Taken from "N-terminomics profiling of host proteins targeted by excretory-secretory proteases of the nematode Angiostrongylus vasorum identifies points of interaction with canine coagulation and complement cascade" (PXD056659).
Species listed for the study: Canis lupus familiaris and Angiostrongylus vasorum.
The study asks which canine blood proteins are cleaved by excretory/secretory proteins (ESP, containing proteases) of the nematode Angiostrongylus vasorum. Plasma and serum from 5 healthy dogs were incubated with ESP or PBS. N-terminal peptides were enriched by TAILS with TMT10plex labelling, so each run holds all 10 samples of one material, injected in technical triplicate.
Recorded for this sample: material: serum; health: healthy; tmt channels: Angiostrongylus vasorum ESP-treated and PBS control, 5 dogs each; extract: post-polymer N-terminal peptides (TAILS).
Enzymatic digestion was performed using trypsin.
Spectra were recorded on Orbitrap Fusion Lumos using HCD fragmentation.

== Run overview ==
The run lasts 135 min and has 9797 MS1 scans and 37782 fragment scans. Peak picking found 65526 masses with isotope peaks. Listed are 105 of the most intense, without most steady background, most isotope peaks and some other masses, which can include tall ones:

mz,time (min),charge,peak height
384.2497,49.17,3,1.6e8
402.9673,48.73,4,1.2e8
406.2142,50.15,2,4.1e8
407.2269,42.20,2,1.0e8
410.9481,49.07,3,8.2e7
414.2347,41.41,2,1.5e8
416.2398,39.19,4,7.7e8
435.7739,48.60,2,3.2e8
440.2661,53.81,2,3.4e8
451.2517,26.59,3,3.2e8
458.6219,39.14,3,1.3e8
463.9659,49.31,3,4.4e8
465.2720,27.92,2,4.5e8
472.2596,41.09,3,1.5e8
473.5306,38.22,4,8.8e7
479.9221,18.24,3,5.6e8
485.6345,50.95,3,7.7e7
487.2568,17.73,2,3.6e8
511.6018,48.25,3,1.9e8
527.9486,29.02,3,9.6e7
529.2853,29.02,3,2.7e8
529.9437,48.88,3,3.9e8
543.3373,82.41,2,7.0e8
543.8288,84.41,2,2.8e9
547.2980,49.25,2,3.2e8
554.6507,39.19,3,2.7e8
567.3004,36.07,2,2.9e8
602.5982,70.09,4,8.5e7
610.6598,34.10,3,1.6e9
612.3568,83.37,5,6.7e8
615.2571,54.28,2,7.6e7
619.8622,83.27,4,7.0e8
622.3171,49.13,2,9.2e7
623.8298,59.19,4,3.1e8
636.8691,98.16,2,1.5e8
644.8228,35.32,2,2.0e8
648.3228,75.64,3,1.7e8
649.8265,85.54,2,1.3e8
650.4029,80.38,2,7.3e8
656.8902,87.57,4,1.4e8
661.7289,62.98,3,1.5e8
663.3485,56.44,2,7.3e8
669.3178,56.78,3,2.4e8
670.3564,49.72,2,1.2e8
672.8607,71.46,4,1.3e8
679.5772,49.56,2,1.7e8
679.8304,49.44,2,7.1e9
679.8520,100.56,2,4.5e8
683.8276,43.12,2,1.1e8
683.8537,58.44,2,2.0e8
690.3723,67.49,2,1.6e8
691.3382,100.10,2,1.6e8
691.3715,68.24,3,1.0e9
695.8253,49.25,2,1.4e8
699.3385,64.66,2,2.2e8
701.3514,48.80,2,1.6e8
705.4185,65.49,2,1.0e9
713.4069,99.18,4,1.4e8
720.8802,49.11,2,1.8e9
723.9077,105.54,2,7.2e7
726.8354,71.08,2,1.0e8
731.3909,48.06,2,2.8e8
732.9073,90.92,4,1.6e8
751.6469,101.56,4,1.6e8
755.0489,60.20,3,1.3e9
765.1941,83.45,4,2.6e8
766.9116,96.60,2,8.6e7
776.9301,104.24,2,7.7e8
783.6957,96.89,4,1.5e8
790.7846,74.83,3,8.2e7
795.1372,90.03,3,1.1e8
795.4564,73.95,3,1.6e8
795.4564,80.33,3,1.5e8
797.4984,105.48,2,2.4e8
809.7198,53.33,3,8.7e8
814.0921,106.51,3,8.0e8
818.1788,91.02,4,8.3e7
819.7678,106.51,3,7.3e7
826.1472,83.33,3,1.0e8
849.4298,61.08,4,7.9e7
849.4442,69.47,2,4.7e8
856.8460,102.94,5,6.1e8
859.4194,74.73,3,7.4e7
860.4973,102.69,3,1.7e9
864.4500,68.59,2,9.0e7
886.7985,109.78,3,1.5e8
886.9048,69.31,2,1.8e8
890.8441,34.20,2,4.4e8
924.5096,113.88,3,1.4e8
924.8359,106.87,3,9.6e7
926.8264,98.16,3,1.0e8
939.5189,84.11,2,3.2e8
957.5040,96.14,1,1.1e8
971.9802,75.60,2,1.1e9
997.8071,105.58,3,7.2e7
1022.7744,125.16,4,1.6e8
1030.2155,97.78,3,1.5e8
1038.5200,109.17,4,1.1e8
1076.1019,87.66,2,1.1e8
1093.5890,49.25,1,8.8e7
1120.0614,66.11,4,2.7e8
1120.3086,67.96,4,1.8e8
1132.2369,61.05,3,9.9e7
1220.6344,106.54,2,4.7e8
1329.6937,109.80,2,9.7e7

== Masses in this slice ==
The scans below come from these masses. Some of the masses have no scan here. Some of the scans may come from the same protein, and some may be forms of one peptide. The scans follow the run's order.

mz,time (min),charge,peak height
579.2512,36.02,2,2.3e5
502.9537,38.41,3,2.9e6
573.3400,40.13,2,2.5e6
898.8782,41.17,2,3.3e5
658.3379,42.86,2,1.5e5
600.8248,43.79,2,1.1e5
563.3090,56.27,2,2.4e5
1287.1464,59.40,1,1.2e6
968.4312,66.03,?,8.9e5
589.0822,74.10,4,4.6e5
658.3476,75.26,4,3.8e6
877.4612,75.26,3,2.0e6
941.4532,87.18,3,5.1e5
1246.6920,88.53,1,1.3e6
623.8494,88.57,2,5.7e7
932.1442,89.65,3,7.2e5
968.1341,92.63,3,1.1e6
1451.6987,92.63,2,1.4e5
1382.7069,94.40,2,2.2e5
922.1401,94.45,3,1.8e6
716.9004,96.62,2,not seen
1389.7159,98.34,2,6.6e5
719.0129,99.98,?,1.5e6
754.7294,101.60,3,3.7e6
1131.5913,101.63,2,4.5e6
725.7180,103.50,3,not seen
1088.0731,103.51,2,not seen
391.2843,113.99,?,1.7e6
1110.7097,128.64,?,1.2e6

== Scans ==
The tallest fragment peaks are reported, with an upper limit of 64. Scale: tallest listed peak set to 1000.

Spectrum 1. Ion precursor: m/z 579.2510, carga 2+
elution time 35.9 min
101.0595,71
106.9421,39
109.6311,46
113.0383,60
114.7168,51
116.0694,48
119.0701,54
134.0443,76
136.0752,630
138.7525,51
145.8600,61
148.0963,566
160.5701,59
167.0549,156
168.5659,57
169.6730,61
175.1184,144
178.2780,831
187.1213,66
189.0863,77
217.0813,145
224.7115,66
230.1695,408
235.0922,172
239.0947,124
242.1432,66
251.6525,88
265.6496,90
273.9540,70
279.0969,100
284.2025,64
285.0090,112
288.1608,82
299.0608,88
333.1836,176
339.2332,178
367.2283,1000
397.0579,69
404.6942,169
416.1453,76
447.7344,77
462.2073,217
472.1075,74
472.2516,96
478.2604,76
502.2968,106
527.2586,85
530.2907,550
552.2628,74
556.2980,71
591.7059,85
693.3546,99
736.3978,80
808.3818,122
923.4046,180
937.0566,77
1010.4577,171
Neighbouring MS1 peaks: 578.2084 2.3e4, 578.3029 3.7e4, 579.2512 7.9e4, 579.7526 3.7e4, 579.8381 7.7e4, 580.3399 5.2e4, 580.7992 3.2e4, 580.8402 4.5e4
Assignment: [TMT6plex]-HYYDDTD
Assignment confidence: very high
Alternatives: nothing close
Protein: Fibrinogen beta chain (FGB, A0A8C0SGZ1, Canis lupus)
Peak identities:
134.0443,y1
235.0922,y2
367.2283,b1
530.2907,b2
693.3546,b3
808.3818,b4
404.6942,b4^2+
923.4046,b5
462.2073,b5^2+
217.0813,y2-H2O
339.2332,a1
502.2968,a2
279.0969,YD internal
136.0752,Y immonium
230.1695,cleaved tag

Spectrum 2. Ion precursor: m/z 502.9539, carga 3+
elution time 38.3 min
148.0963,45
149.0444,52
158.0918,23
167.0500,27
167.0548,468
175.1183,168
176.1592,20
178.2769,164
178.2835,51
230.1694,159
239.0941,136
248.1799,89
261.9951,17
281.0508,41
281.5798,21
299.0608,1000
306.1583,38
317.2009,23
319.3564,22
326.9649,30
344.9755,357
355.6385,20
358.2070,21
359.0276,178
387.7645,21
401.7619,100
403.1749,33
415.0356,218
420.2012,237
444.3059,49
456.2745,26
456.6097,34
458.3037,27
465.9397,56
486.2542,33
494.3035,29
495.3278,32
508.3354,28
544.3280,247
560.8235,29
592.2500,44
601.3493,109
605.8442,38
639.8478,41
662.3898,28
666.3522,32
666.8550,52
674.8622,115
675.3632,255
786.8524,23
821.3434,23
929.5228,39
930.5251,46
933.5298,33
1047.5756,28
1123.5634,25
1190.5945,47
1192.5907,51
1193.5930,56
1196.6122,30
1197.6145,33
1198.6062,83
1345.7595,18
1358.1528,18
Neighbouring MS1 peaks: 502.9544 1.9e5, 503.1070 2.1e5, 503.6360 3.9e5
Assignment: [TMT6plex]-SQK[TMT6plex]IGDNMR
Assignment confidence: very high
Alternatives: nothing close
Protein: Apolipoprotein A-IV (APOA4, A0A8P0SHW2, Canis lupus)
Peak identities:
175.1183,y1
306.1583,y2
420.2012,y3
592.2500,y5
317.2009,b1
401.7619,b3^2+
458.3037,b4^2+
544.3280,b6^2+
601.3493,b7^2+
158.0918,y1-NH3
403.1749,y3-NH3
230.1694,cleaved tag

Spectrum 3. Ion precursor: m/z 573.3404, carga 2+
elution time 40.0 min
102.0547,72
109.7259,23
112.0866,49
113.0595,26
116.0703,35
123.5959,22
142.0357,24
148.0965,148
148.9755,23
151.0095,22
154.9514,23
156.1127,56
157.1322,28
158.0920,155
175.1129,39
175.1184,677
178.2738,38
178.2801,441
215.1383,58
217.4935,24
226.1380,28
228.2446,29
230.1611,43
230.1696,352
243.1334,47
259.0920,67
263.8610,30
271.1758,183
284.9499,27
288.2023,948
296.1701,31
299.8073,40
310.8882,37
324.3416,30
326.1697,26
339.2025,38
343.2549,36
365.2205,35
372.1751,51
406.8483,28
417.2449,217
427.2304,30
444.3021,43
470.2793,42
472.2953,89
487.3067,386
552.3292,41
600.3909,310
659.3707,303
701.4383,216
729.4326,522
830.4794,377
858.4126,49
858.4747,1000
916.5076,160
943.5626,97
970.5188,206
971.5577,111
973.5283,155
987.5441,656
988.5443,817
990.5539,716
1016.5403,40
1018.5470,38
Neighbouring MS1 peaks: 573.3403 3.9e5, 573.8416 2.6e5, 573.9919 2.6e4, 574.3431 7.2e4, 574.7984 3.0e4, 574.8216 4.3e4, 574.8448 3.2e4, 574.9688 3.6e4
Assignment: K[TMT6plex]ELEELR
Assignment confidence: very low
Alternatives: [TMT6plex]-KELEELR [very low]
The fragments leave the site open.
Protein: Apolipoprotein A-IV (APOA4, A0A8P0SHW2, Canis lupus), if the peptide is right
Peak identities for the leading candidate:
175.1184,y1
288.2023,y2
417.2449,y3
659.3707,y5
487.3067,b2
600.3909,b3
729.4326,b4
365.2205,b4^2+
858.4747,b5
971.5577,b6
158.0920,y1-NH3
271.1758,y2-NH3
470.2793,b2-NH3
701.4383,a4
830.4794,a5
943.5626,a6
215.1383,EL-CO internal
243.1334,EL internal
259.0920,EE internal
372.1751,ELE internal
102.0547,E immonium
112.0866,R-NH3 immonium
230.1696,cleaved tag

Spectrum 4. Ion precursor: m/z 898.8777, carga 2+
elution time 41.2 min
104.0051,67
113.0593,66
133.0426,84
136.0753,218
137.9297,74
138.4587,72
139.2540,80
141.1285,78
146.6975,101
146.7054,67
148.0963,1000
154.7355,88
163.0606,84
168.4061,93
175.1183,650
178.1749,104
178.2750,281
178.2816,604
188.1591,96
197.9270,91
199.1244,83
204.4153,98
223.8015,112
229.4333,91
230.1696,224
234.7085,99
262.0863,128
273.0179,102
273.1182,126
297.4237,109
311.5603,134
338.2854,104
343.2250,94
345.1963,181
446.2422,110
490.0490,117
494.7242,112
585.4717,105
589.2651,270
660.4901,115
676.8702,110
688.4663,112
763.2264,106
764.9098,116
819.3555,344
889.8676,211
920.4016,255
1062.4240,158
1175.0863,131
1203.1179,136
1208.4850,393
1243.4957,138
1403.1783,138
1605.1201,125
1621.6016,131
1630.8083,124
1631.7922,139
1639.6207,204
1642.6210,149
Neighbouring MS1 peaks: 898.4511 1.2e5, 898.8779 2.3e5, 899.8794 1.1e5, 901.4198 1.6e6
Assignment: [TMT6plex]-DEDTETC[Carbamidomethyl]YTYDR
Assignment confidence: very high
Alternatives: nothing close
Protein: Joining chain of multimeric IgA and IgM (JCHAIN, A0A8C0Q3V1, Canis lupus)
Peak identities:
175.1183,y1
1208.4850,y9
345.1963,b1
589.2651,b3
819.3555,b5
920.4016,b6
1243.4957,b8
273.1182,y2-NH3
1062.4240,b7-H2O
446.2422,a2
889.8676,precursor-H2O^2+
133.0426,C(cam) immonium
136.0753,Y immonium
230.1696,cleaved tag

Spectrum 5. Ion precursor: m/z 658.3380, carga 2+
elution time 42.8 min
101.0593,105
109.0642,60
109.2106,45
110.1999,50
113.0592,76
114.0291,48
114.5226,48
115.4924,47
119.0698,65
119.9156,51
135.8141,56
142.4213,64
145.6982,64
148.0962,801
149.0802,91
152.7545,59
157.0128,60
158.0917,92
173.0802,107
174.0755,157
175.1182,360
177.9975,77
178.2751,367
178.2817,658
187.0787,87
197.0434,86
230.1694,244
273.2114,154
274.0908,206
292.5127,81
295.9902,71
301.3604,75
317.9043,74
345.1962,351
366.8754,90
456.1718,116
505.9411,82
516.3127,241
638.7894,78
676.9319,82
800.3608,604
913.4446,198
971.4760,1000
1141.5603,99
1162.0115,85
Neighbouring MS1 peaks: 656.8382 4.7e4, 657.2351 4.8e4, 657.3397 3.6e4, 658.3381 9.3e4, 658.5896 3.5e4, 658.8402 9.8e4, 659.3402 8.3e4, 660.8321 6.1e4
Assignment: [TMT6plex]-DPNEDIVER
Assignment confidence: high
Alternatives: nothing close
Protein: Joining chain of multimeric IgA and IgM (JCHAIN, A0A8C0Q3V1, Canis lupus)
Peak identities:
175.1182,y1
516.3127,y4
971.4760,y8
345.1962,b1
800.3608,b5
913.4446,b6
1141.5603,b8
158.0917,y1-NH3
456.1718,PNED internal
230.1694,cleaved tag

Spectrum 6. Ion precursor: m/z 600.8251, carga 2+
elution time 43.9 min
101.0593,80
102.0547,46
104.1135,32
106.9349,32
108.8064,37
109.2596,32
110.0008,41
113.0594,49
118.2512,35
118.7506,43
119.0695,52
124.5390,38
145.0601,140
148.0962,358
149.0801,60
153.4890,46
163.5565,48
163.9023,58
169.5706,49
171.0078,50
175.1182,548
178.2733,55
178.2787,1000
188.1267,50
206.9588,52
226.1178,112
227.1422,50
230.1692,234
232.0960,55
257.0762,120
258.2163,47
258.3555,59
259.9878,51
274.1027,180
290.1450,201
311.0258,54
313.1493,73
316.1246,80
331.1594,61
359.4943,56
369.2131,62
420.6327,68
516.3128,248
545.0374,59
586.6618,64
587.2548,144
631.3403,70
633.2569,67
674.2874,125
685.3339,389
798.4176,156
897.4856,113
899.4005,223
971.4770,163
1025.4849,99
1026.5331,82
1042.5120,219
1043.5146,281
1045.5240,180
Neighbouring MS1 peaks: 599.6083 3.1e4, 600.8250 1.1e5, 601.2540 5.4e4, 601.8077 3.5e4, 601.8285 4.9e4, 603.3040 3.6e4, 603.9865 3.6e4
Compared with scan 5, this peptide measures about 115.03 Da lighter. Recurring here: that scan's y1 and y4. Shifted by that mass: scan 5's b5 to 685.3339 (b4 here), b6 to 798.4176 (b5 here), b8 to 1026.5331 (b7 here).
Assignment: [TMT6plex]-PNEDIVER
Assignment confidence: very high
Alternatives: nothing close
Protein: Joining chain of multimeric IgA and IgM (JCHAIN, A0A8C0Q3V1, Canis lupus)
Peak identities:
175.1182,y1
516.3128,y4
631.3403,y5
685.3339,b4
798.4176,b5
897.4856,b6
1026.5331,b7
102.0547,E immonium
230.1692,cleaved tag

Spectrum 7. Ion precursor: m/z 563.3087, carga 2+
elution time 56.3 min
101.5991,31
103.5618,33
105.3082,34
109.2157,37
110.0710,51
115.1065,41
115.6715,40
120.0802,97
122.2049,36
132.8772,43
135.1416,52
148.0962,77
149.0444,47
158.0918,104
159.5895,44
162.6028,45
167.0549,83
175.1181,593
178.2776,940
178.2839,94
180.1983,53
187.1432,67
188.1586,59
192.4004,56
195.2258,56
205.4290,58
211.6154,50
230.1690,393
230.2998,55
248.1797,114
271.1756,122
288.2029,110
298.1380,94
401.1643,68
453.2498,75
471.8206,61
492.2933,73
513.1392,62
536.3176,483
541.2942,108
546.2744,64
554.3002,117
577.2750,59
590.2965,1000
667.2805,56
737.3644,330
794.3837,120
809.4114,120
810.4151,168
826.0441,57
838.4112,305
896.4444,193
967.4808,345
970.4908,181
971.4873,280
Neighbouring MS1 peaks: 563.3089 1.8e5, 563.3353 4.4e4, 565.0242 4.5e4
Assignment: [TMT6plex]-SGTDFTLR
Assignment confidence: very high
Alternatives: nothing close
Protein: Ig-like domain-containing protein (A0A8C0MJV0, Canis lupus)
Peak identities:
175.1181,y1
288.2029,y2
536.3176,y4
809.4114,y7
590.2965,b4
737.3644,b5
838.4112,b6
158.0918,y1-NH3
271.1756,y2-NH3
810.4151,a6
554.3002,precursor-H2O^2+
120.0802,F immonium
230.1690,cleaved tag

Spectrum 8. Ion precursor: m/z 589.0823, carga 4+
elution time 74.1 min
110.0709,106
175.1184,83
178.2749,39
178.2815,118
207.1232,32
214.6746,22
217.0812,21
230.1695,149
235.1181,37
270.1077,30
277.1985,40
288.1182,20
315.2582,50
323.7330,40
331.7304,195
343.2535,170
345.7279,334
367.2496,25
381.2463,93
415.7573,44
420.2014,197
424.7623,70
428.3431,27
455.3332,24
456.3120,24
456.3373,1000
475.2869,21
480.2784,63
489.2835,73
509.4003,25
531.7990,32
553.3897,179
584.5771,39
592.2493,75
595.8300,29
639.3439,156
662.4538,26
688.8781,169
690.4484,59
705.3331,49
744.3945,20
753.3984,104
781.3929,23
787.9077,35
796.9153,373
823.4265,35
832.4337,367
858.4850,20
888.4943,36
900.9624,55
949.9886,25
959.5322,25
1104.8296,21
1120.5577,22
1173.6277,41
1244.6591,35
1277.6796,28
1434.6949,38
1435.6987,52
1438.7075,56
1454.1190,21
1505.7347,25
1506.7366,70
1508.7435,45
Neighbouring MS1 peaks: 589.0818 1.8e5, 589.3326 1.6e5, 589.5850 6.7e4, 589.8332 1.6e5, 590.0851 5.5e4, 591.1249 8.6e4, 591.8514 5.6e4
Compared with scan 2, this peptide measures about 846.46 Da heavier. The peaks in common include scan 2's y1, y3 and y5.
Assignment: [TMT6plex]-LLPHASEVSQK[TMT6plex]IGDNMR
Assignment confidence: very high
Alternatives: nothing close
Protein: Apolipoprotein A-IV (APOA4, A0A8P0SHW2, Canis lupus)
Peak identities:
175.1184,y1
420.2014,y3
592.2493,y5
705.3331,y6
531.7990,y7^2+
595.8300,y8^2+
1277.6796,y9
639.3439,y9^2+
688.8781,y10^2+
753.3984,y11^2+
796.9153,y12^2+
832.4337,y13^2+
900.9624,y14^2+
343.2535,b1
456.3373,b2
553.3897,b3
690.4484,b4
345.7279,b4^2+
381.2463,b5^2+
424.7623,b6^2+
489.2835,b7^2+
288.1182,y5-NH3^2+
1173.6277,y8-NH3
744.3945,y11-H2O^2+
787.9077,y12-H2O^2+
823.4265,y13-H2O^2+
415.7573,b6-H2O^2+
480.2784,b7-H2O^2+
315.2582,a1
428.3431,a2
662.4538,a4
584.5771,precursor-H2O^4+
207.1232,PH-CO internal
217.0812,SE internal
235.1181,PH internal
110.0709,H immonium
230.1695,cleaved tag

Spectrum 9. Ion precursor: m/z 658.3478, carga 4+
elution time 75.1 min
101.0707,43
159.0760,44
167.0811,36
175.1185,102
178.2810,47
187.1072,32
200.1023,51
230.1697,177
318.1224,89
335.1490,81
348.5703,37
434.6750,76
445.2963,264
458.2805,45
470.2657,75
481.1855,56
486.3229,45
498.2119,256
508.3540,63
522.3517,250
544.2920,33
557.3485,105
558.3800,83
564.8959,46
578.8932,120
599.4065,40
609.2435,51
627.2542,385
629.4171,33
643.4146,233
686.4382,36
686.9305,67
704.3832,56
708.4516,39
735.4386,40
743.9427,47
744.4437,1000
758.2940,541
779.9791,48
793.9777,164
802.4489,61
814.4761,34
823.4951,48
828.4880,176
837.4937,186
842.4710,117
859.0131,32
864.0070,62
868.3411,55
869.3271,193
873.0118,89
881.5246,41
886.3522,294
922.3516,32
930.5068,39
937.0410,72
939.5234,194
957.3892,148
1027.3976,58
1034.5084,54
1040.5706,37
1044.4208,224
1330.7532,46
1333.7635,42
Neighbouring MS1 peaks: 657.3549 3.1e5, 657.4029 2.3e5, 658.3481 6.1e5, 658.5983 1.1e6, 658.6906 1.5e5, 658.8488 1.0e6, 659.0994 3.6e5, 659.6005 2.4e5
Assignment: SK[TMT6plex]IQK[TMT6plex]LESDVSAQMEYC[Carbamidomethyl]R
Assignment confidence: very high
Alternatives: nothing close
Protein: Fibrinogen beta chain (FGB, A0A8C0SGZ1, Canis lupus)
Peak identities:
175.1185,y1
335.1490,y2
498.2119,y3
627.2542,y4
758.2940,y5
886.3522,y6
957.3892,y7
1044.4208,y8
445.2963,b2
558.3800,b3
686.4382,b4
522.3517,b5^2+
348.5703,b5^3+
578.8932,b6^2+
643.4146,b7^2+
686.9305,b8^2+
744.4437,b9^2+
793.9777,b10^2+
837.4937,b11^2+
873.0118,b12^2+
937.0410,b13^2+
318.1224,y2-NH3
481.1855,y3-NH3
609.2435,y4-H2O
868.3411,y6-H2O
869.3271,y6-NH3
434.6750,y6-H2O^2+
1027.3976,y8-NH3
735.4386,b9-H2O^2+
828.4880,b11-H2O^2+
864.0070,b12-H2O^2+
159.0760,SA internal
187.1072,VS internal
200.1023,AQ internal
486.3229,QK[TMT6plex] internal
599.4065,K[TMT6plex]IQ internal
101.0707,Q immonium
230.1697,cleaved tag

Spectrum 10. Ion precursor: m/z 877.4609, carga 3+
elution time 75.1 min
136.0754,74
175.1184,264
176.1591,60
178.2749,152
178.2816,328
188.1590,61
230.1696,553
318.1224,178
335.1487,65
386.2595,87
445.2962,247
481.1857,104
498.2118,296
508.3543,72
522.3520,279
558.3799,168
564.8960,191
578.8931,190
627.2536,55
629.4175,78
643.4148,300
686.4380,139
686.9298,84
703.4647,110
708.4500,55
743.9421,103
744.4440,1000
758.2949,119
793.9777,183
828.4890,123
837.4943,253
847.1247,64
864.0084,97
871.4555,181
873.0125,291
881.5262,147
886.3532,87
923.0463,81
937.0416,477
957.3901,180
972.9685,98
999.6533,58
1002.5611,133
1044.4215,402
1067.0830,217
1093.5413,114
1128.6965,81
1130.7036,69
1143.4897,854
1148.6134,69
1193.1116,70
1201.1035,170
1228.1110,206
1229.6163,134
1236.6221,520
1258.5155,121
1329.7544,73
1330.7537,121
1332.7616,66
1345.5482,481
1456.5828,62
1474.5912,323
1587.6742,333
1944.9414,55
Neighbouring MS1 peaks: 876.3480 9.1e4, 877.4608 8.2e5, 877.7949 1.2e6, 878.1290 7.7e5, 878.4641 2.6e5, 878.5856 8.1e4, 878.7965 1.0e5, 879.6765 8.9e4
Same neutral mass as scan 9, in a different charge state and at about the same time. Shared peaks include that scan's y1, y2, y3, y4, y5, y6, y7 and y8.
Assignment: SK[TMT6plex]IQK[TMT6plex]LESDVSAQMEYC[Carbamidomethyl]R
Assignment confidence: moderate
Alternatives: K[TMT6plex]SIQK[TMT6plex]LESDVSAQMEYC[Carbamidomethyl]R [very low]
The peaks leave doubt about the order of one residue pair.
Protein: Fibrinogen beta chain (FGB, A0A8C0SGZ1, Canis lupus), if the peptide is right
Peak identities for the leading candidate:
175.1184,y1
335.1487,y2
498.2118,y3
627.2536,y4
758.2949,y5
886.3532,y6
957.3901,y7
1044.4215,y8
1143.4897,y9
1258.5155,y10
1345.5482,y11
1474.5912,y12
1587.6742,y13
1944.9414,y14
972.9685,y14^2+
1093.5413,y16^2+
445.2962,b2
558.3799,b3
686.4380,b4
522.3520,b5^2+
578.8931,b6^2+
643.4148,b7^2+
686.9298,b8^2+
744.4440,b9^2+
793.9777,b10^2+
837.4943,b11^2+
873.0125,b12^2+
937.0416,b13^2+
1002.5611,b14^2+
1067.0830,b15^2+
1148.6134,b16^2+
318.1224,y2-NH3
481.1857,y3-NH3
1456.5828,y12-H2O
828.4890,b11-H2O^2+
864.0084,b12-H2O^2+
871.4555,precursor-H2O^3+
136.0754,Y immonium
230.1696,cleaved tag

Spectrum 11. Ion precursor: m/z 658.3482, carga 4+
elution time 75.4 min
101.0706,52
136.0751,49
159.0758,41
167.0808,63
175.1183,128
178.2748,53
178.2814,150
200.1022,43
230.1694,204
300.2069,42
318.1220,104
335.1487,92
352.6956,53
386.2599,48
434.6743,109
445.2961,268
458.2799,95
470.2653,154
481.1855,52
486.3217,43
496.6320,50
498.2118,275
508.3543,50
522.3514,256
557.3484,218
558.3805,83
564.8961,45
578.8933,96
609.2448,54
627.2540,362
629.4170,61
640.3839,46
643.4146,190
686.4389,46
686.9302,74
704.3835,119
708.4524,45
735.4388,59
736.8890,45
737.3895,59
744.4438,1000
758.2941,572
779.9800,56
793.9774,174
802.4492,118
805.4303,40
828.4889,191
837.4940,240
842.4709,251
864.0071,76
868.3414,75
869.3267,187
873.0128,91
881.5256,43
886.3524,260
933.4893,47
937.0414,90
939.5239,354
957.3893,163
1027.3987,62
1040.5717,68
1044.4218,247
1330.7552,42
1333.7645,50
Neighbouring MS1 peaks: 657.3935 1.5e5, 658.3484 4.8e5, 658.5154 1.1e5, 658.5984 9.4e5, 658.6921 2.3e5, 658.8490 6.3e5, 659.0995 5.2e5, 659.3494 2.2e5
Same precursor as scan 9 and at about the same time. Shared peaks include that scan's y1, y2, y3, y4, y5, y6, y7 and y8.
Assignment: SK[TMT6plex]IQK[TMT6plex]LESDVSAQMEYC[Carbamidomethyl]R
Assignment confidence: very high
Alternatives: nothing close
Protein: Fibrinogen beta chain (FGB, A0A8C0SGZ1, Canis lupus)
Peak identities:
175.1183,y1
335.1487,y2
498.2118,y3
627.2540,y4
758.2941,y5
886.3524,y6
957.3893,y7
1044.4218,y8
445.2961,b2
558.3805,b3
686.4389,b4
522.3514,b5^2+
578.8933,b6^2+
643.4146,b7^2+
686.9302,b8^2+
744.4438,b9^2+
496.6320,b9^3+
793.9774,b10^2+
837.4940,b11^2+
873.0128,b12^2+
937.0414,b13^2+
318.1220,y2-NH3
481.1855,y3-NH3
609.2448,y4-H2O
868.3414,y6-H2O
869.3267,y6-NH3
434.6743,y6-H2O^2+
1027.3987,y8-NH3
735.4388,b9-H2O^2+
828.4889,b11-H2O^2+
864.0071,b12-H2O^2+
159.0758,SA internal
200.1022,AQ internal
486.3217,QK[TMT6plex] internal
101.0706,Q immonium
136.0751,Y immonium
230.1694,cleaved tag

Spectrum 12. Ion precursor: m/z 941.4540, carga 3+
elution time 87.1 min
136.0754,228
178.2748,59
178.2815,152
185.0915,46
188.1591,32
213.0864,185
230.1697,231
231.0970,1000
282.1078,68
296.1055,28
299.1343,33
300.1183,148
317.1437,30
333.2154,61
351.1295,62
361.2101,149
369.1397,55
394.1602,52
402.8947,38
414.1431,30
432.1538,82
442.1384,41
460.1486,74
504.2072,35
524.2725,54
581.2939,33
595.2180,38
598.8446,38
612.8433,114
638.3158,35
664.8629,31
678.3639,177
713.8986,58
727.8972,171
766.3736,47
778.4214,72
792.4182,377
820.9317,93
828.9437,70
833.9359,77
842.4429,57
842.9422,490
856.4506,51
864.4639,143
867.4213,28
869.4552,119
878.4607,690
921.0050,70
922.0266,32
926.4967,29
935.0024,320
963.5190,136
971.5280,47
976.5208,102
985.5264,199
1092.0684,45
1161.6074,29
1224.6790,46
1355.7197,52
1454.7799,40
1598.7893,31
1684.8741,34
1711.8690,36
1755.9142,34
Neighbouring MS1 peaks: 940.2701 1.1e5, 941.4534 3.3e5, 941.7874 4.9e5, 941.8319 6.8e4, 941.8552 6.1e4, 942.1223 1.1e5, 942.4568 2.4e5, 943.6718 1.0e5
Assignment: [TMT6plex]-MYGGQTK[TMT6plex]MVETALTPDSC[Carbamidomethyl]YPD
Assignment confidence: very high
Alternatives: nothing close
Protein: Joining chain of multimeric IgA and IgM (JCHAIN, A0A8C0Q3V1, Canis lupus)
Peak identities:
231.0970,y2
394.1602,y3
361.2101,b1
524.2725,b2
581.2939,b3
638.3158,b4
766.3736,b5
867.4213,b6
1224.6790,b7
612.8433,b7^2+
1355.7197,b8
678.3639,b8^2+
1454.7799,b9
727.8972,b9^2+
792.4182,b10^2+
1684.8741,b11
842.9422,b11^2+
1755.9142,b12
878.4607,b12^2+
935.0024,b13^2+
985.5264,b14^2+
213.0864,y2-H2O
833.9359,b11-H2O^2+
869.4552,b12-H2O^2+
926.4967,b13-NH3^2+
976.5208,b14-H2O^2+
333.2154,a1
282.1078,PDS-H2O internal
300.1183,PDS internal
460.1486,PDSC[Carbamidomethyl] internal
136.0754,Y immonium
230.1697,cleaved tag

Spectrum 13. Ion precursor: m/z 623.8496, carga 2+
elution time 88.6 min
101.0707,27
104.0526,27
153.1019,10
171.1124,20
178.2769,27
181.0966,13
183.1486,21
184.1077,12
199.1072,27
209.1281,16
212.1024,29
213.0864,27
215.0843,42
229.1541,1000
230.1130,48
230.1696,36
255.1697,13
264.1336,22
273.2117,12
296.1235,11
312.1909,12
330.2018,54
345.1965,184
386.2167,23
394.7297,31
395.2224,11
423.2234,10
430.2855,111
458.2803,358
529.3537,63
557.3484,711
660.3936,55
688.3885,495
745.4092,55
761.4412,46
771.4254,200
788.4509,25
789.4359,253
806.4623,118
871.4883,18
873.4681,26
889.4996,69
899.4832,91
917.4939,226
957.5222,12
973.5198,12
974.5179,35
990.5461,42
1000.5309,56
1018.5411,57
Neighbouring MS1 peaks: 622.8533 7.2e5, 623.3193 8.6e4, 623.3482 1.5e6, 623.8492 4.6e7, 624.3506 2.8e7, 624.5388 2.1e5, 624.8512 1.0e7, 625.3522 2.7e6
Assignment: [TMT6plex]-DIVMTQTPL
Assignment confidence: very high
Alternatives: nothing close
Protein: Ig-like domain-containing protein (A0A8C0MJV0, Canis lupus)
Peak identities:
229.1541,y2
330.2018,y3
345.1965,b1
458.2803,b2
557.3484,b3
688.3885,b4
789.4359,b5
917.4939,b6
1018.5411,b7
312.1909,y3-H2O
771.4254,b5-H2O
899.4832,b6-H2O
1000.5309,b7-H2O
430.2855,a2
529.3537,a3
660.3936,a4
761.4412,a5
889.4996,a6
990.5461,a7
171.1124,TP-CO internal
181.0966,TP-H2O internal
199.1072,TP internal
212.1024,TQ-H2O internal
230.1130,TQ internal
101.0707,Q immonium
104.0526,M immonium
230.1696,cleaved tag

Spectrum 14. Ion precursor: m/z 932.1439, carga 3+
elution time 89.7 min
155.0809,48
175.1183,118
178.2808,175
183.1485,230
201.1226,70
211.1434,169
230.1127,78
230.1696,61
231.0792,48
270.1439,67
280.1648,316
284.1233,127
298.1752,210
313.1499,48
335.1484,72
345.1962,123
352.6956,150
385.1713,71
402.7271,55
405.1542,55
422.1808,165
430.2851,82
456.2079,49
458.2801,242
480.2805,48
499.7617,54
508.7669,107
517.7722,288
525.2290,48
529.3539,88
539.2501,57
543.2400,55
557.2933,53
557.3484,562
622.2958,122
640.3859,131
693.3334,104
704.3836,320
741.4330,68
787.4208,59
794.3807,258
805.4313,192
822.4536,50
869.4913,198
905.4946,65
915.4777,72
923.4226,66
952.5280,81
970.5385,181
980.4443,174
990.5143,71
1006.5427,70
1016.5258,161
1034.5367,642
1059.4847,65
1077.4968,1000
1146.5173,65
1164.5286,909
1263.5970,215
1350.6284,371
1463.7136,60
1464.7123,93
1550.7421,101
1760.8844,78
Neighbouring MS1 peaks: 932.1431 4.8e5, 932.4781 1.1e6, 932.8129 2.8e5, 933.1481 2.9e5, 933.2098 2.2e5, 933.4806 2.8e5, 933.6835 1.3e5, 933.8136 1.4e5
Relative to scan 13, the neutral mass is about 1547.73 Da heavier. The peaks in common include that scan's b1, b2 and b3.
Assignment: [TMT6plex]-DIVM[Oxidation]TQTPLSLSVSPGETASISC[Carbamidomethyl]R
Assignment confidence: very high
Alternatives: nothing close
Protein: Ig-like domain-containing protein (A0A8C0MJV0, Canis lupus)
Peak identities:
175.1183,y1
335.1484,y2
422.1808,y3
622.2958,y5
693.3334,y6
794.3807,y7
923.4226,y8
980.4443,y9
1077.4968,y10
539.2501,y10^2+
1164.5286,y11
1263.5970,y12
1350.6284,y13
1463.7136,y14
1550.7421,y15
1760.8844,y17
345.1962,b1
458.2801,b2
557.3484,b3
704.3836,b4
805.4313,b5
1034.5367,b7
405.1542,y3-NH3
1059.4847,y10-H2O
1146.5173,y11-H2O
640.3859,b4-CH4SO
741.4330,b5-CH4SO
787.4208,b5-H2O
869.4913,b6-CH4SO
915.4777,b6-H2O
970.5385,b7-CH4SO
1016.5258,b7-H2O
430.2851,a2
529.3539,a3
1006.5427,a7
155.0809,PG internal
183.1485,PL-CO internal
201.1226,LS internal
211.1434,PL internal
230.1127,TQ internal
280.1648,PLS-H2O internal
284.1233,PGE internal
298.1752,PLS internal
385.1713,PGET internal
456.2079,PGETA internal
543.2400,PGETAS internal
230.1696,cleaved tag
1464.7123,y14 isotope

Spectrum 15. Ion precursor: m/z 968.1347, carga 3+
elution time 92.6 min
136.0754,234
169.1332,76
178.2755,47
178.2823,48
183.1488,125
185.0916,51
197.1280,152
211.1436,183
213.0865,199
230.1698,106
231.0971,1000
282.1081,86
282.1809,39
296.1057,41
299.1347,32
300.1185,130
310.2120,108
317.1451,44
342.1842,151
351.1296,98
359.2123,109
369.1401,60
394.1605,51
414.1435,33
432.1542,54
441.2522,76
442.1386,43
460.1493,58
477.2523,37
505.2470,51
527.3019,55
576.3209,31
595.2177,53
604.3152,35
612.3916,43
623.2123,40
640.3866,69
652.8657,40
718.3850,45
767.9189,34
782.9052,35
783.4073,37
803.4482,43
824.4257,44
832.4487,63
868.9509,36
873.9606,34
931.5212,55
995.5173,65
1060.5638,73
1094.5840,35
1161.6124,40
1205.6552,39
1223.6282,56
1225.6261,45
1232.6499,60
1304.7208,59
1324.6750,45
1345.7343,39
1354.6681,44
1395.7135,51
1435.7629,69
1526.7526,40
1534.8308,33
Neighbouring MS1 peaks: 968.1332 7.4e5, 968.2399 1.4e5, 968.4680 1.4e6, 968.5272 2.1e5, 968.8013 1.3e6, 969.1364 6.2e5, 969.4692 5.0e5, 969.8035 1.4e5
Compared with scan 12, the neutral mass is about 80.04 Da heavier. Recurring here: that scan's y2 and y3. Moved by the same mass, divided by the ion's charge: scan 12's b1 to 441.2522 (b4 here), b2 to 604.3152 (b5 here), b7 to 1304.7208 (b10 here), b7^2+ to 652.8657 (b10^2+ here), b8 to 1435.7629 (b11 here).
Assignment: VPIMYGGQTK[TMT6plex]MVETALTPDSC[Carbamidomethyl]YPD
Assignment confidence: high
Alternatives: nothing close
Protein: Joining chain of multimeric IgA and IgM (JCHAIN, A0A8C0Q3V1, Canis lupus)
Peak identities:
231.0971,y2
394.1605,y3
197.1280,b2
310.2120,b3
441.2522,b4
604.3152,b5
1304.7208,b10
652.8657,b10^2+
1435.7629,b11
718.3850,b11^2+
1534.8308,b12
767.9189,b12^2+
213.0865,y2-H2O
623.2123,y5-H2O
873.9606,b14-H2O^2+
169.1332,a2
576.3209,a5
183.1488,PI-CO internal
211.1436,PI internal
282.1081,PDS-H2O internal
300.1185,PDS internal
342.1842,PIM internal
460.1493,PDSC[Carbamidomethyl] internal
505.2470,PIMY internal
136.0754,Y immonium
230.1698,cleaved tag

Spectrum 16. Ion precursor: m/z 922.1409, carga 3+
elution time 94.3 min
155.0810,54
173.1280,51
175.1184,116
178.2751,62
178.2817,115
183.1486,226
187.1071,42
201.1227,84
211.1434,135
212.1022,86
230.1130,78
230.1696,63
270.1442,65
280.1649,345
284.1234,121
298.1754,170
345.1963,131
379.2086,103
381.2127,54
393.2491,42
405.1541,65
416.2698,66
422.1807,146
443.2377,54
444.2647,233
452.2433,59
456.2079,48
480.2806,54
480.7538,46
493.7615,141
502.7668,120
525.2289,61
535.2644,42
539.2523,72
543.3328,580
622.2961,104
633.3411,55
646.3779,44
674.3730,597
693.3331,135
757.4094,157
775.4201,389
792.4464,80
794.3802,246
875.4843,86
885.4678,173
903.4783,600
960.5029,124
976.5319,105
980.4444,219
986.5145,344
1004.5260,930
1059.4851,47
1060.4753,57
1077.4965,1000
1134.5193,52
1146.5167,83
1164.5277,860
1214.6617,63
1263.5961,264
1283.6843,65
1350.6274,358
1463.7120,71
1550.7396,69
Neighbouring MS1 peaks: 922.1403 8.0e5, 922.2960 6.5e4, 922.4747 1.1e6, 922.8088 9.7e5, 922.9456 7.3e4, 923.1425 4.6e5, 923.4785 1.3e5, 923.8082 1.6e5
Assignment: [TMT6plex]-DIVMTQTPLSVSVSPGETASISC[Carbamidomethyl]R
Assignment confidence: very high
Alternatives: nothing close
Protein: a variant or close relative of Ig-like domain-containing protein (A0A8C0MJV0, Canis lupus)
Peak identities:
175.1184,y1
422.1807,y3
535.2644,y4
622.2961,y5
693.3331,y6
794.3802,y7
980.4444,y9
1077.4965,y10
539.2523,y10^2+
1164.5277,y11
1263.5961,y12
1350.6274,y13
345.1963,b1
405.1541,y3-NH3
1059.4851,y10-H2O
1060.4753,y10-NH3
1146.5167,y11-H2O
280.1649,PLS-H2O internal
284.1234,PGE internal
298.1754,PLS internal
456.2079,PGETA internal
230.1696,cleaved tag

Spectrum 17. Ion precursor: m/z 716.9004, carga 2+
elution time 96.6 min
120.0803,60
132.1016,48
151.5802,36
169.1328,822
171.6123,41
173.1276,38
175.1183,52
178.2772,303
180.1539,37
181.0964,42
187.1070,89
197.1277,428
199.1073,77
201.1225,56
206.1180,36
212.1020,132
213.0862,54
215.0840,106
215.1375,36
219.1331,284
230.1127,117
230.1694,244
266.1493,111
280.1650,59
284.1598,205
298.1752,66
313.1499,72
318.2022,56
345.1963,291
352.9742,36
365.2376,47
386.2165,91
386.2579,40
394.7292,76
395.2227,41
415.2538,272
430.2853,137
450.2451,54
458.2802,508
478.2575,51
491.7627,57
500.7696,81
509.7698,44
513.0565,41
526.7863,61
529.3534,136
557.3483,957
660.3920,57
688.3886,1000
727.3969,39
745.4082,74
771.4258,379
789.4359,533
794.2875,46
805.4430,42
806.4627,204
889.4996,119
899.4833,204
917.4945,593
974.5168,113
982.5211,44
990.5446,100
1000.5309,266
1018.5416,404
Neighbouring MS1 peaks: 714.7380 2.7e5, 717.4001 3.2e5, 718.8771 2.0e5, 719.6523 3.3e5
Relative to scan 13, the neutral mass is about 186.10 Da heavier. Shared peaks include that scan's b1, b2, b3, b4, b5, b6 and b7. Shifted by that mass: that scan's y2 to 415.2538 (y4 here).
Assignment: [TMT6plex]-DIVMTQTPLSV
Assignment confidence: very high
Alternatives: nothing close
Protein: a variant or close relative of Ig-like domain-containing protein (A0A8C0MJV0, Canis lupus)
Peak identities:
318.2022,y3
415.2538,y4
745.4082,y7
345.1963,b1
458.2802,b2
557.3483,b3
688.3886,b4
789.4359,b5
917.4945,b6
1018.5416,b7
187.1070,y2-H2O
727.3969,y7-H2O
771.4258,b5-H2O
899.4833,b6-H2O
1000.5309,b7-H2O
430.2853,a2
529.3534,a3
660.3920,a4
889.4996,a6
990.5446,a7
173.1276,LS-CO internal
181.0964,TP-H2O internal
199.1073,TP internal
201.1225,LS internal
212.1020,TQ-H2O internal
230.1127,TQ internal
280.1650,PLS-H2O internal
298.1752,PLS internal
230.1694,cleaved tag

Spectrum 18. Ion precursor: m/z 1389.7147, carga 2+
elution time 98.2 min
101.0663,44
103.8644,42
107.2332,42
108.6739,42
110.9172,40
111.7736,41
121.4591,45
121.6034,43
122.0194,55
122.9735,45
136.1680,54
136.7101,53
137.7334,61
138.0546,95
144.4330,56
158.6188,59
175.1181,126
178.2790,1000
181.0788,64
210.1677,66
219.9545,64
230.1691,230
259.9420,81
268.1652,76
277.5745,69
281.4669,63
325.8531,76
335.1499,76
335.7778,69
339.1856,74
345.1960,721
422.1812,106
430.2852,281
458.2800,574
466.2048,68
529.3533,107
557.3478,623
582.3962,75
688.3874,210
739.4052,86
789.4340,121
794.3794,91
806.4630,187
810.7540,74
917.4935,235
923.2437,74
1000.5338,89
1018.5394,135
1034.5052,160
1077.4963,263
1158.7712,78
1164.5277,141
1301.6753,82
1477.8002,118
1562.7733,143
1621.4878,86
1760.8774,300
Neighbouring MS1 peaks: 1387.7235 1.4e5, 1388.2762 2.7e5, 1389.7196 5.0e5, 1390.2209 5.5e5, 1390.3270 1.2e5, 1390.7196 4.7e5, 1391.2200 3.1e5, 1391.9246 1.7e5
Compared with scan 14, this peptide measures about 16.00 Da lighter. The peaks in common include that scan's b3, y1, y2, y3, y7, y10, y11 and y17. Moved by the same mass: that scan's b4 to 688.3874, b5 to 789.4340, b7 to 1018.5394.
Assignment: [TMT6plex]-DIVMTQTPLSLSVSPGETASISC[Carbamidomethyl]R
Assignment confidence: very high
Alternatives: nothing close
Protein: Ig-like domain-containing protein (A0A8C0MJV0, Canis lupus)
Peak identities:
175.1181,y1
335.1499,y2
422.1812,y3
794.3794,y7
1077.4963,y10
1164.5277,y11
1760.8774,y17
345.1960,b1
458.2800,b2
557.3478,b3
688.3874,b4
789.4340,b5
917.4935,b6
1018.5394,b7
1000.5338,b7-H2O
430.2852,a2
529.3533,a3
230.1691,cleaved tag

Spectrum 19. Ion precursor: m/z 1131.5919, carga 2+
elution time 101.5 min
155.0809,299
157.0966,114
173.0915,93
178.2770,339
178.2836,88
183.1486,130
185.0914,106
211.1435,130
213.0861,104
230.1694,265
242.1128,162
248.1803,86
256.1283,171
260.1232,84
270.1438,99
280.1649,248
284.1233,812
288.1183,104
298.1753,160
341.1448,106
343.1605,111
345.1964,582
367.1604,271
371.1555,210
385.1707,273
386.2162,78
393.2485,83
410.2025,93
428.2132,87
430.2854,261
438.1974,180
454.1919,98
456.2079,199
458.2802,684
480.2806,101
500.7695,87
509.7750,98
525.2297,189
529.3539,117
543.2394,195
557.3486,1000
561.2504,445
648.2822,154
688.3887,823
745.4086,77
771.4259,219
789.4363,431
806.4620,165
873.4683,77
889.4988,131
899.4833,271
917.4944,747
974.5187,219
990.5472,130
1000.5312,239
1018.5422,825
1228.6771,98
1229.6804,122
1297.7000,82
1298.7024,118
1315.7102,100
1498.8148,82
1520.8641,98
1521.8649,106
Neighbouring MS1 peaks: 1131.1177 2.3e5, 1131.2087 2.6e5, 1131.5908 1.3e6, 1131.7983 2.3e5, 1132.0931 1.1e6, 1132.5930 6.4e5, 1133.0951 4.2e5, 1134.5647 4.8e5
Compared with scan 18, the neutral mass is about 516.25 Da lighter. The peaks in common include that scan's b1, b2, b3, b4, b5, b6 and b7. Moved by the same mass: that scan's y10 to 561.2504 (y6 here), y11 to 648.2822 (y7 here).
Assignment: [TMT6plex]-DIVMTQTPLSLSVSPGETAS
Assignment confidence: very high
Alternatives: nothing close
Protein: Ig-like domain-containing protein (A0A8C0MJV0, Canis lupus)
Peak identities:
561.2504,y6
648.2822,y7
345.1964,b1
458.2802,b2
557.3486,b3
688.3887,b4
789.4363,b5
917.4944,b6
1018.5422,b7
1228.6771,b9
1315.7102,b10
260.1232,y3-H2O
543.2394,y6-H2O
771.4259,b5-H2O
899.4833,b6-H2O
1000.5312,b7-H2O
1297.7000,b10-H2O
430.2854,a2
529.3539,a3
889.4988,a6
990.5472,a7
155.0809,PG internal
157.0966,SP-CO internal
173.0915,TA internal
183.1486,PL-CO internal
185.0914,SP internal
211.1435,PL internal
242.1128,SPG internal
280.1649,PLS-H2O internal
284.1233,PGE internal
288.1183,GET internal
298.1753,PLS internal
371.1555,SPGE internal
385.1707,PGET internal
428.2132,TQTP internal
456.2079,PGETA internal
230.1694,cleaved tag
1229.6804,b9 isotope
1298.7024,b10-H2O isotope

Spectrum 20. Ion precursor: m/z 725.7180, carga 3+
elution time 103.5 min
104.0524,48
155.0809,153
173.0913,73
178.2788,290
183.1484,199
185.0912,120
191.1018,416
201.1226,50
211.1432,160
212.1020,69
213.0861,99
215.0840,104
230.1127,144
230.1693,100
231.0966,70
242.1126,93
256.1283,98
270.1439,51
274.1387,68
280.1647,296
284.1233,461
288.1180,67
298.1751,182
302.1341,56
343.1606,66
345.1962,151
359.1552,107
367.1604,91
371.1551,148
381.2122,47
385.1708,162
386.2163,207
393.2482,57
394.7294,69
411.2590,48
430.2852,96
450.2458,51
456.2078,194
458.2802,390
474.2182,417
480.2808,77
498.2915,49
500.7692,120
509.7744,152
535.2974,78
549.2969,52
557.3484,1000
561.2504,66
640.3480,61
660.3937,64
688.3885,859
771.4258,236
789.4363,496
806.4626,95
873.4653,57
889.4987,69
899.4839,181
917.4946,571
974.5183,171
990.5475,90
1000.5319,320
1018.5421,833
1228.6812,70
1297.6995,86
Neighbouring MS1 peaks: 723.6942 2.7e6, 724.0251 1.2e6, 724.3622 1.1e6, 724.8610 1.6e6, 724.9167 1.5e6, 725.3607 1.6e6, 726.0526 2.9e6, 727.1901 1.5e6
Against scan 19, the neutral mass is about 87.04 Da lighter. Recurring here: that scan's b1, b2, b3, b4, b5, b6, b7 and b9. Shifted by that mass: that scan's y6 to 474.2182 (y5 here), y7 to 561.2504 (y6 here).
Assignment: [TMT6plex]-DIVMTQTPLSLSVSPGETA
Assignment confidence: very high
Alternatives: nothing close
Protein: Ig-like domain-containing protein (A0A8C0MJV0, Canis lupus)
Peak identities:
191.1018,y2
474.2182,y5
561.2504,y6
345.1962,b1
458.2802,b2
557.3484,b3
688.3885,b4
789.4363,b5
917.4946,b6
1018.5421,b7
1228.6812,b9
173.0913,y2-H2O
302.1341,y3-H2O
359.1552,y4-H2O
456.2078,y5-H2O
771.4258,b5-H2O
899.4839,b6-H2O
1000.5319,b7-H2O
1297.6995,b10-H2O
430.2852,a2
660.3937,a4
889.4987,a6
990.5475,a7
155.0809,PG internal
183.1484,PL-CO internal
185.0912,SP internal
201.1226,LS internal
211.1432,PL internal
212.1020,TQ-H2O internal
213.0861,ET-H2O internal
230.1127,TQ internal
231.0966,ET internal
242.1126,SPG internal
256.1283,SVS-H2O internal
274.1387,SVS internal
280.1647,PLS-H2O internal
284.1233,PGE internal
288.1180,GET internal
298.1751,PLS internal
371.1551,SPGE internal
385.1708,PGET internal
411.2590,PLSL internal
498.2915,PLSLS internal
104.0524,M immonium
230.1693,cleaved tag

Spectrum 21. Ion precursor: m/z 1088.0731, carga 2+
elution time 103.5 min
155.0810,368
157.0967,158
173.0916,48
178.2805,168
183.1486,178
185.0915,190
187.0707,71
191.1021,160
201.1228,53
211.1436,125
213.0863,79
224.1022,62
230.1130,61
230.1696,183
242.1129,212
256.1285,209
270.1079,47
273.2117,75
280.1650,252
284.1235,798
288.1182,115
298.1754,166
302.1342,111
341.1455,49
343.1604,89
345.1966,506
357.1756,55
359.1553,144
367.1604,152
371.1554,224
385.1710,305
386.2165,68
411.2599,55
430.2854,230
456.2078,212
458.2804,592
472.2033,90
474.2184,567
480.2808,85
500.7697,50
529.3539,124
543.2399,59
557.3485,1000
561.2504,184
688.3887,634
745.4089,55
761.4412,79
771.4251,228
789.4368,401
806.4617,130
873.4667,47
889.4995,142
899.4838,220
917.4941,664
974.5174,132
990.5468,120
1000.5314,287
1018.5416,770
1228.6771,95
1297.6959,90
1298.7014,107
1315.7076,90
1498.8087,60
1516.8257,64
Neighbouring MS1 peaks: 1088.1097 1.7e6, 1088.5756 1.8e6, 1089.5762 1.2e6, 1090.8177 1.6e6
The same neutral mass as scan 20, in a different charge state and at about the same time. Recurring here: that scan's b4, b5, b6, b7, b9, y2, y5 and y6.
Assignment: [TMT6plex]-DIVMTQTPLSLSVSPGETA
Assignment confidence: very high
Alternatives: nothing close
Protein: Ig-like domain-containing protein (A0A8C0MJV0, Canis lupus)
Peak identities:
191.1021,y2
474.2184,y5
561.2504,y6
345.1966,b1
458.2804,b2
557.3485,b3
688.3887,b4
789.4368,b5
917.4941,b6
1018.5416,b7
1228.6771,b9
1315.7076,b10
173.0916,y2-H2O
302.1342,y3-H2O
359.1553,y4-H2O
456.2078,y5-H2O
543.2399,y6-H2O
771.4251,b5-H2O
899.4838,b6-H2O
1000.5314,b7-H2O
1297.6959,b10-H2O
1498.8087,b12-NH3
430.2854,a2
529.3539,a3
761.4412,a5
889.4995,a6
990.5468,a7
155.0810,PG internal
157.0967,SP-CO internal
183.1486,PL-CO internal
185.0915,SP internal
187.0707,GE internal
201.1228,LS internal
211.1436,PL internal
224.1022,SPG-H2O internal
230.1130,TQ internal
242.1129,SPG internal
270.1079,GET-H2O internal
280.1650,PLS-H2O internal
284.1235,PGE internal
288.1182,GET internal
298.1754,PLS internal
371.1554,SPGE internal
385.1710,PGET internal
411.2599,PLSL internal
230.1696,cleaved tag
1298.7014,b10-H2O isotope

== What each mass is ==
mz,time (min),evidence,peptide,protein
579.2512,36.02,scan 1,[TMT6plex]-HYYDDTD,FGB
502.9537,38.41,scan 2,[TMT6plex]-SQK[TMT6plex]IGDNMR,APOA4
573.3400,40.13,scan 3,K[TMT6plex]ELEELR (only a guess),"APOA4, if the peptide is right"
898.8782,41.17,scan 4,[TMT6plex]-DEDTETC[Carbamidomethyl]YTYDR,JCHAIN
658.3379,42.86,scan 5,[TMT6plex]-DPNEDIVER,JCHAIN
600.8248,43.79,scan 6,[TMT6plex]-PNEDIVER,JCHAIN
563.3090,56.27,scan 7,[TMT6plex]-SGTDFTLR,Ig-like domain-containing protein (A0A8C0MJV0)
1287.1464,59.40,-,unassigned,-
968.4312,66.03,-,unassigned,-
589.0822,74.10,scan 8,[TMT6plex]-LLPHASEVSQK[TMT6plex]IGDNMR,APOA4
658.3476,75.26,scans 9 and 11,SK[TMT6plex]IQK[TMT6plex]LESDVSAQMEYC[Carbamidomethyl]R,FGB
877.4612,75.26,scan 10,SK[TMT6plex]IQK[TMT6plex]LESDVSAQMEYC[Carbamidomethyl]R (uncertain),"FGB, if the peptide is right"
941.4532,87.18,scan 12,[TMT6plex]-MYGGQTK[TMT6plex]MVETALTPDSC[Carbamidomethyl]YPD,JCHAIN
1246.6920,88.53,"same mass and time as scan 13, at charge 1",[TMT6plex]-DIVMTQTPL,Ig-like domain-containing protein (A0A8C0MJV0)
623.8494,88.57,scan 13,[TMT6plex]-DIVMTQTPL,Ig-like domain-containing protein (A0A8C0MJV0)
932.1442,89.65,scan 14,[TMT6plex]-DIVM[Oxidation]TQTPLSLSVSPGETASISC[Carbamidomethyl]R,Ig-like domain-containing protein (A0A8C0MJV0)
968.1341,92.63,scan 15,VPIMYGGQTK[TMT6plex]MVETALTPDSC[Carbamidomethyl]YPD,JCHAIN
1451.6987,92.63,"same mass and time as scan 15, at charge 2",VPIMYGGQTK[TMT6plex]MVETALTPDSC[Carbamidomethyl]YPD,JCHAIN
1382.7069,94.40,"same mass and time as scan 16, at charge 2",[TMT6plex]-DIVMTQTPLSVSVSPGETASISC[Carbamidomethyl]R,a variant or close relative of Ig-like domain-containing protein (A0A8C0MJV0)
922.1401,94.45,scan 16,[TMT6plex]-DIVMTQTPLSVSVSPGETASISC[Carbamidomethyl]R,a variant or close relative of Ig-like domain-containing protein (A0A8C0MJV0)
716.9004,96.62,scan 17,[TMT6plex]-DIVMTQTPLSV,a variant or close relative of Ig-like domain-containing protein (A0A8C0MJV0)
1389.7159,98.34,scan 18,[TMT6plex]-DIVMTQTPLSLSVSPGETASISC[Carbamidomethyl]R,Ig-like domain-containing protein (A0A8C0MJV0)
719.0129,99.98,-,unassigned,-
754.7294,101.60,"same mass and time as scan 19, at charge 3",[TMT6plex]-DIVMTQTPLSLSVSPGETAS,Ig-like domain-containing protein (A0A8C0MJV0)
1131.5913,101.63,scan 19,[TMT6plex]-DIVMTQTPLSLSVSPGETAS,Ig-like domain-containing protein (A0A8C0MJV0)
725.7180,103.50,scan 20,[TMT6plex]-DIVMTQTPLSLSVSPGETA,Ig-like domain-containing protein (A0A8C0MJV0)
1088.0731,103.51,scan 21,[TMT6plex]-DIVMTQTPLSLSVSPGETA,Ig-like domain-containing protein (A0A8C0MJV0)
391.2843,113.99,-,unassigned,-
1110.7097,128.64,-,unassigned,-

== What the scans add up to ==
- Scans 1, 9 and 11: 2 peptides of Fibrinogen beta chain (FGB, A0A8C0SGZ1, Canis lupus). These scans cover residues 30-36 and 211-228 of its 495 residues. Scan 10 may belong here too.
- Scans 2 and 8: 2 peptides of Apolipoprotein A-IV (APOA4, A0A8P0SHW2, Canis lupus). These scans cover residues 113-129 of its 402 residues. Scan 3 may belong here too.
- Scans 4, 5, 6, 12 and 15: 5 peptides of Joining chain of multimeric IgA and IgM (JCHAIN, A0A8C0Q3V1, Canis lupus). These scans cover residues 52-60, 117-128 and 136-159 of its 159 residues.
- Scans 7, 13, 14, 16, 17, 18, 19, 20 and 21: 7 peptides of Ig-like domain-containing protein (A0A8C0MJV0, Canis lupus) or of its close relatives.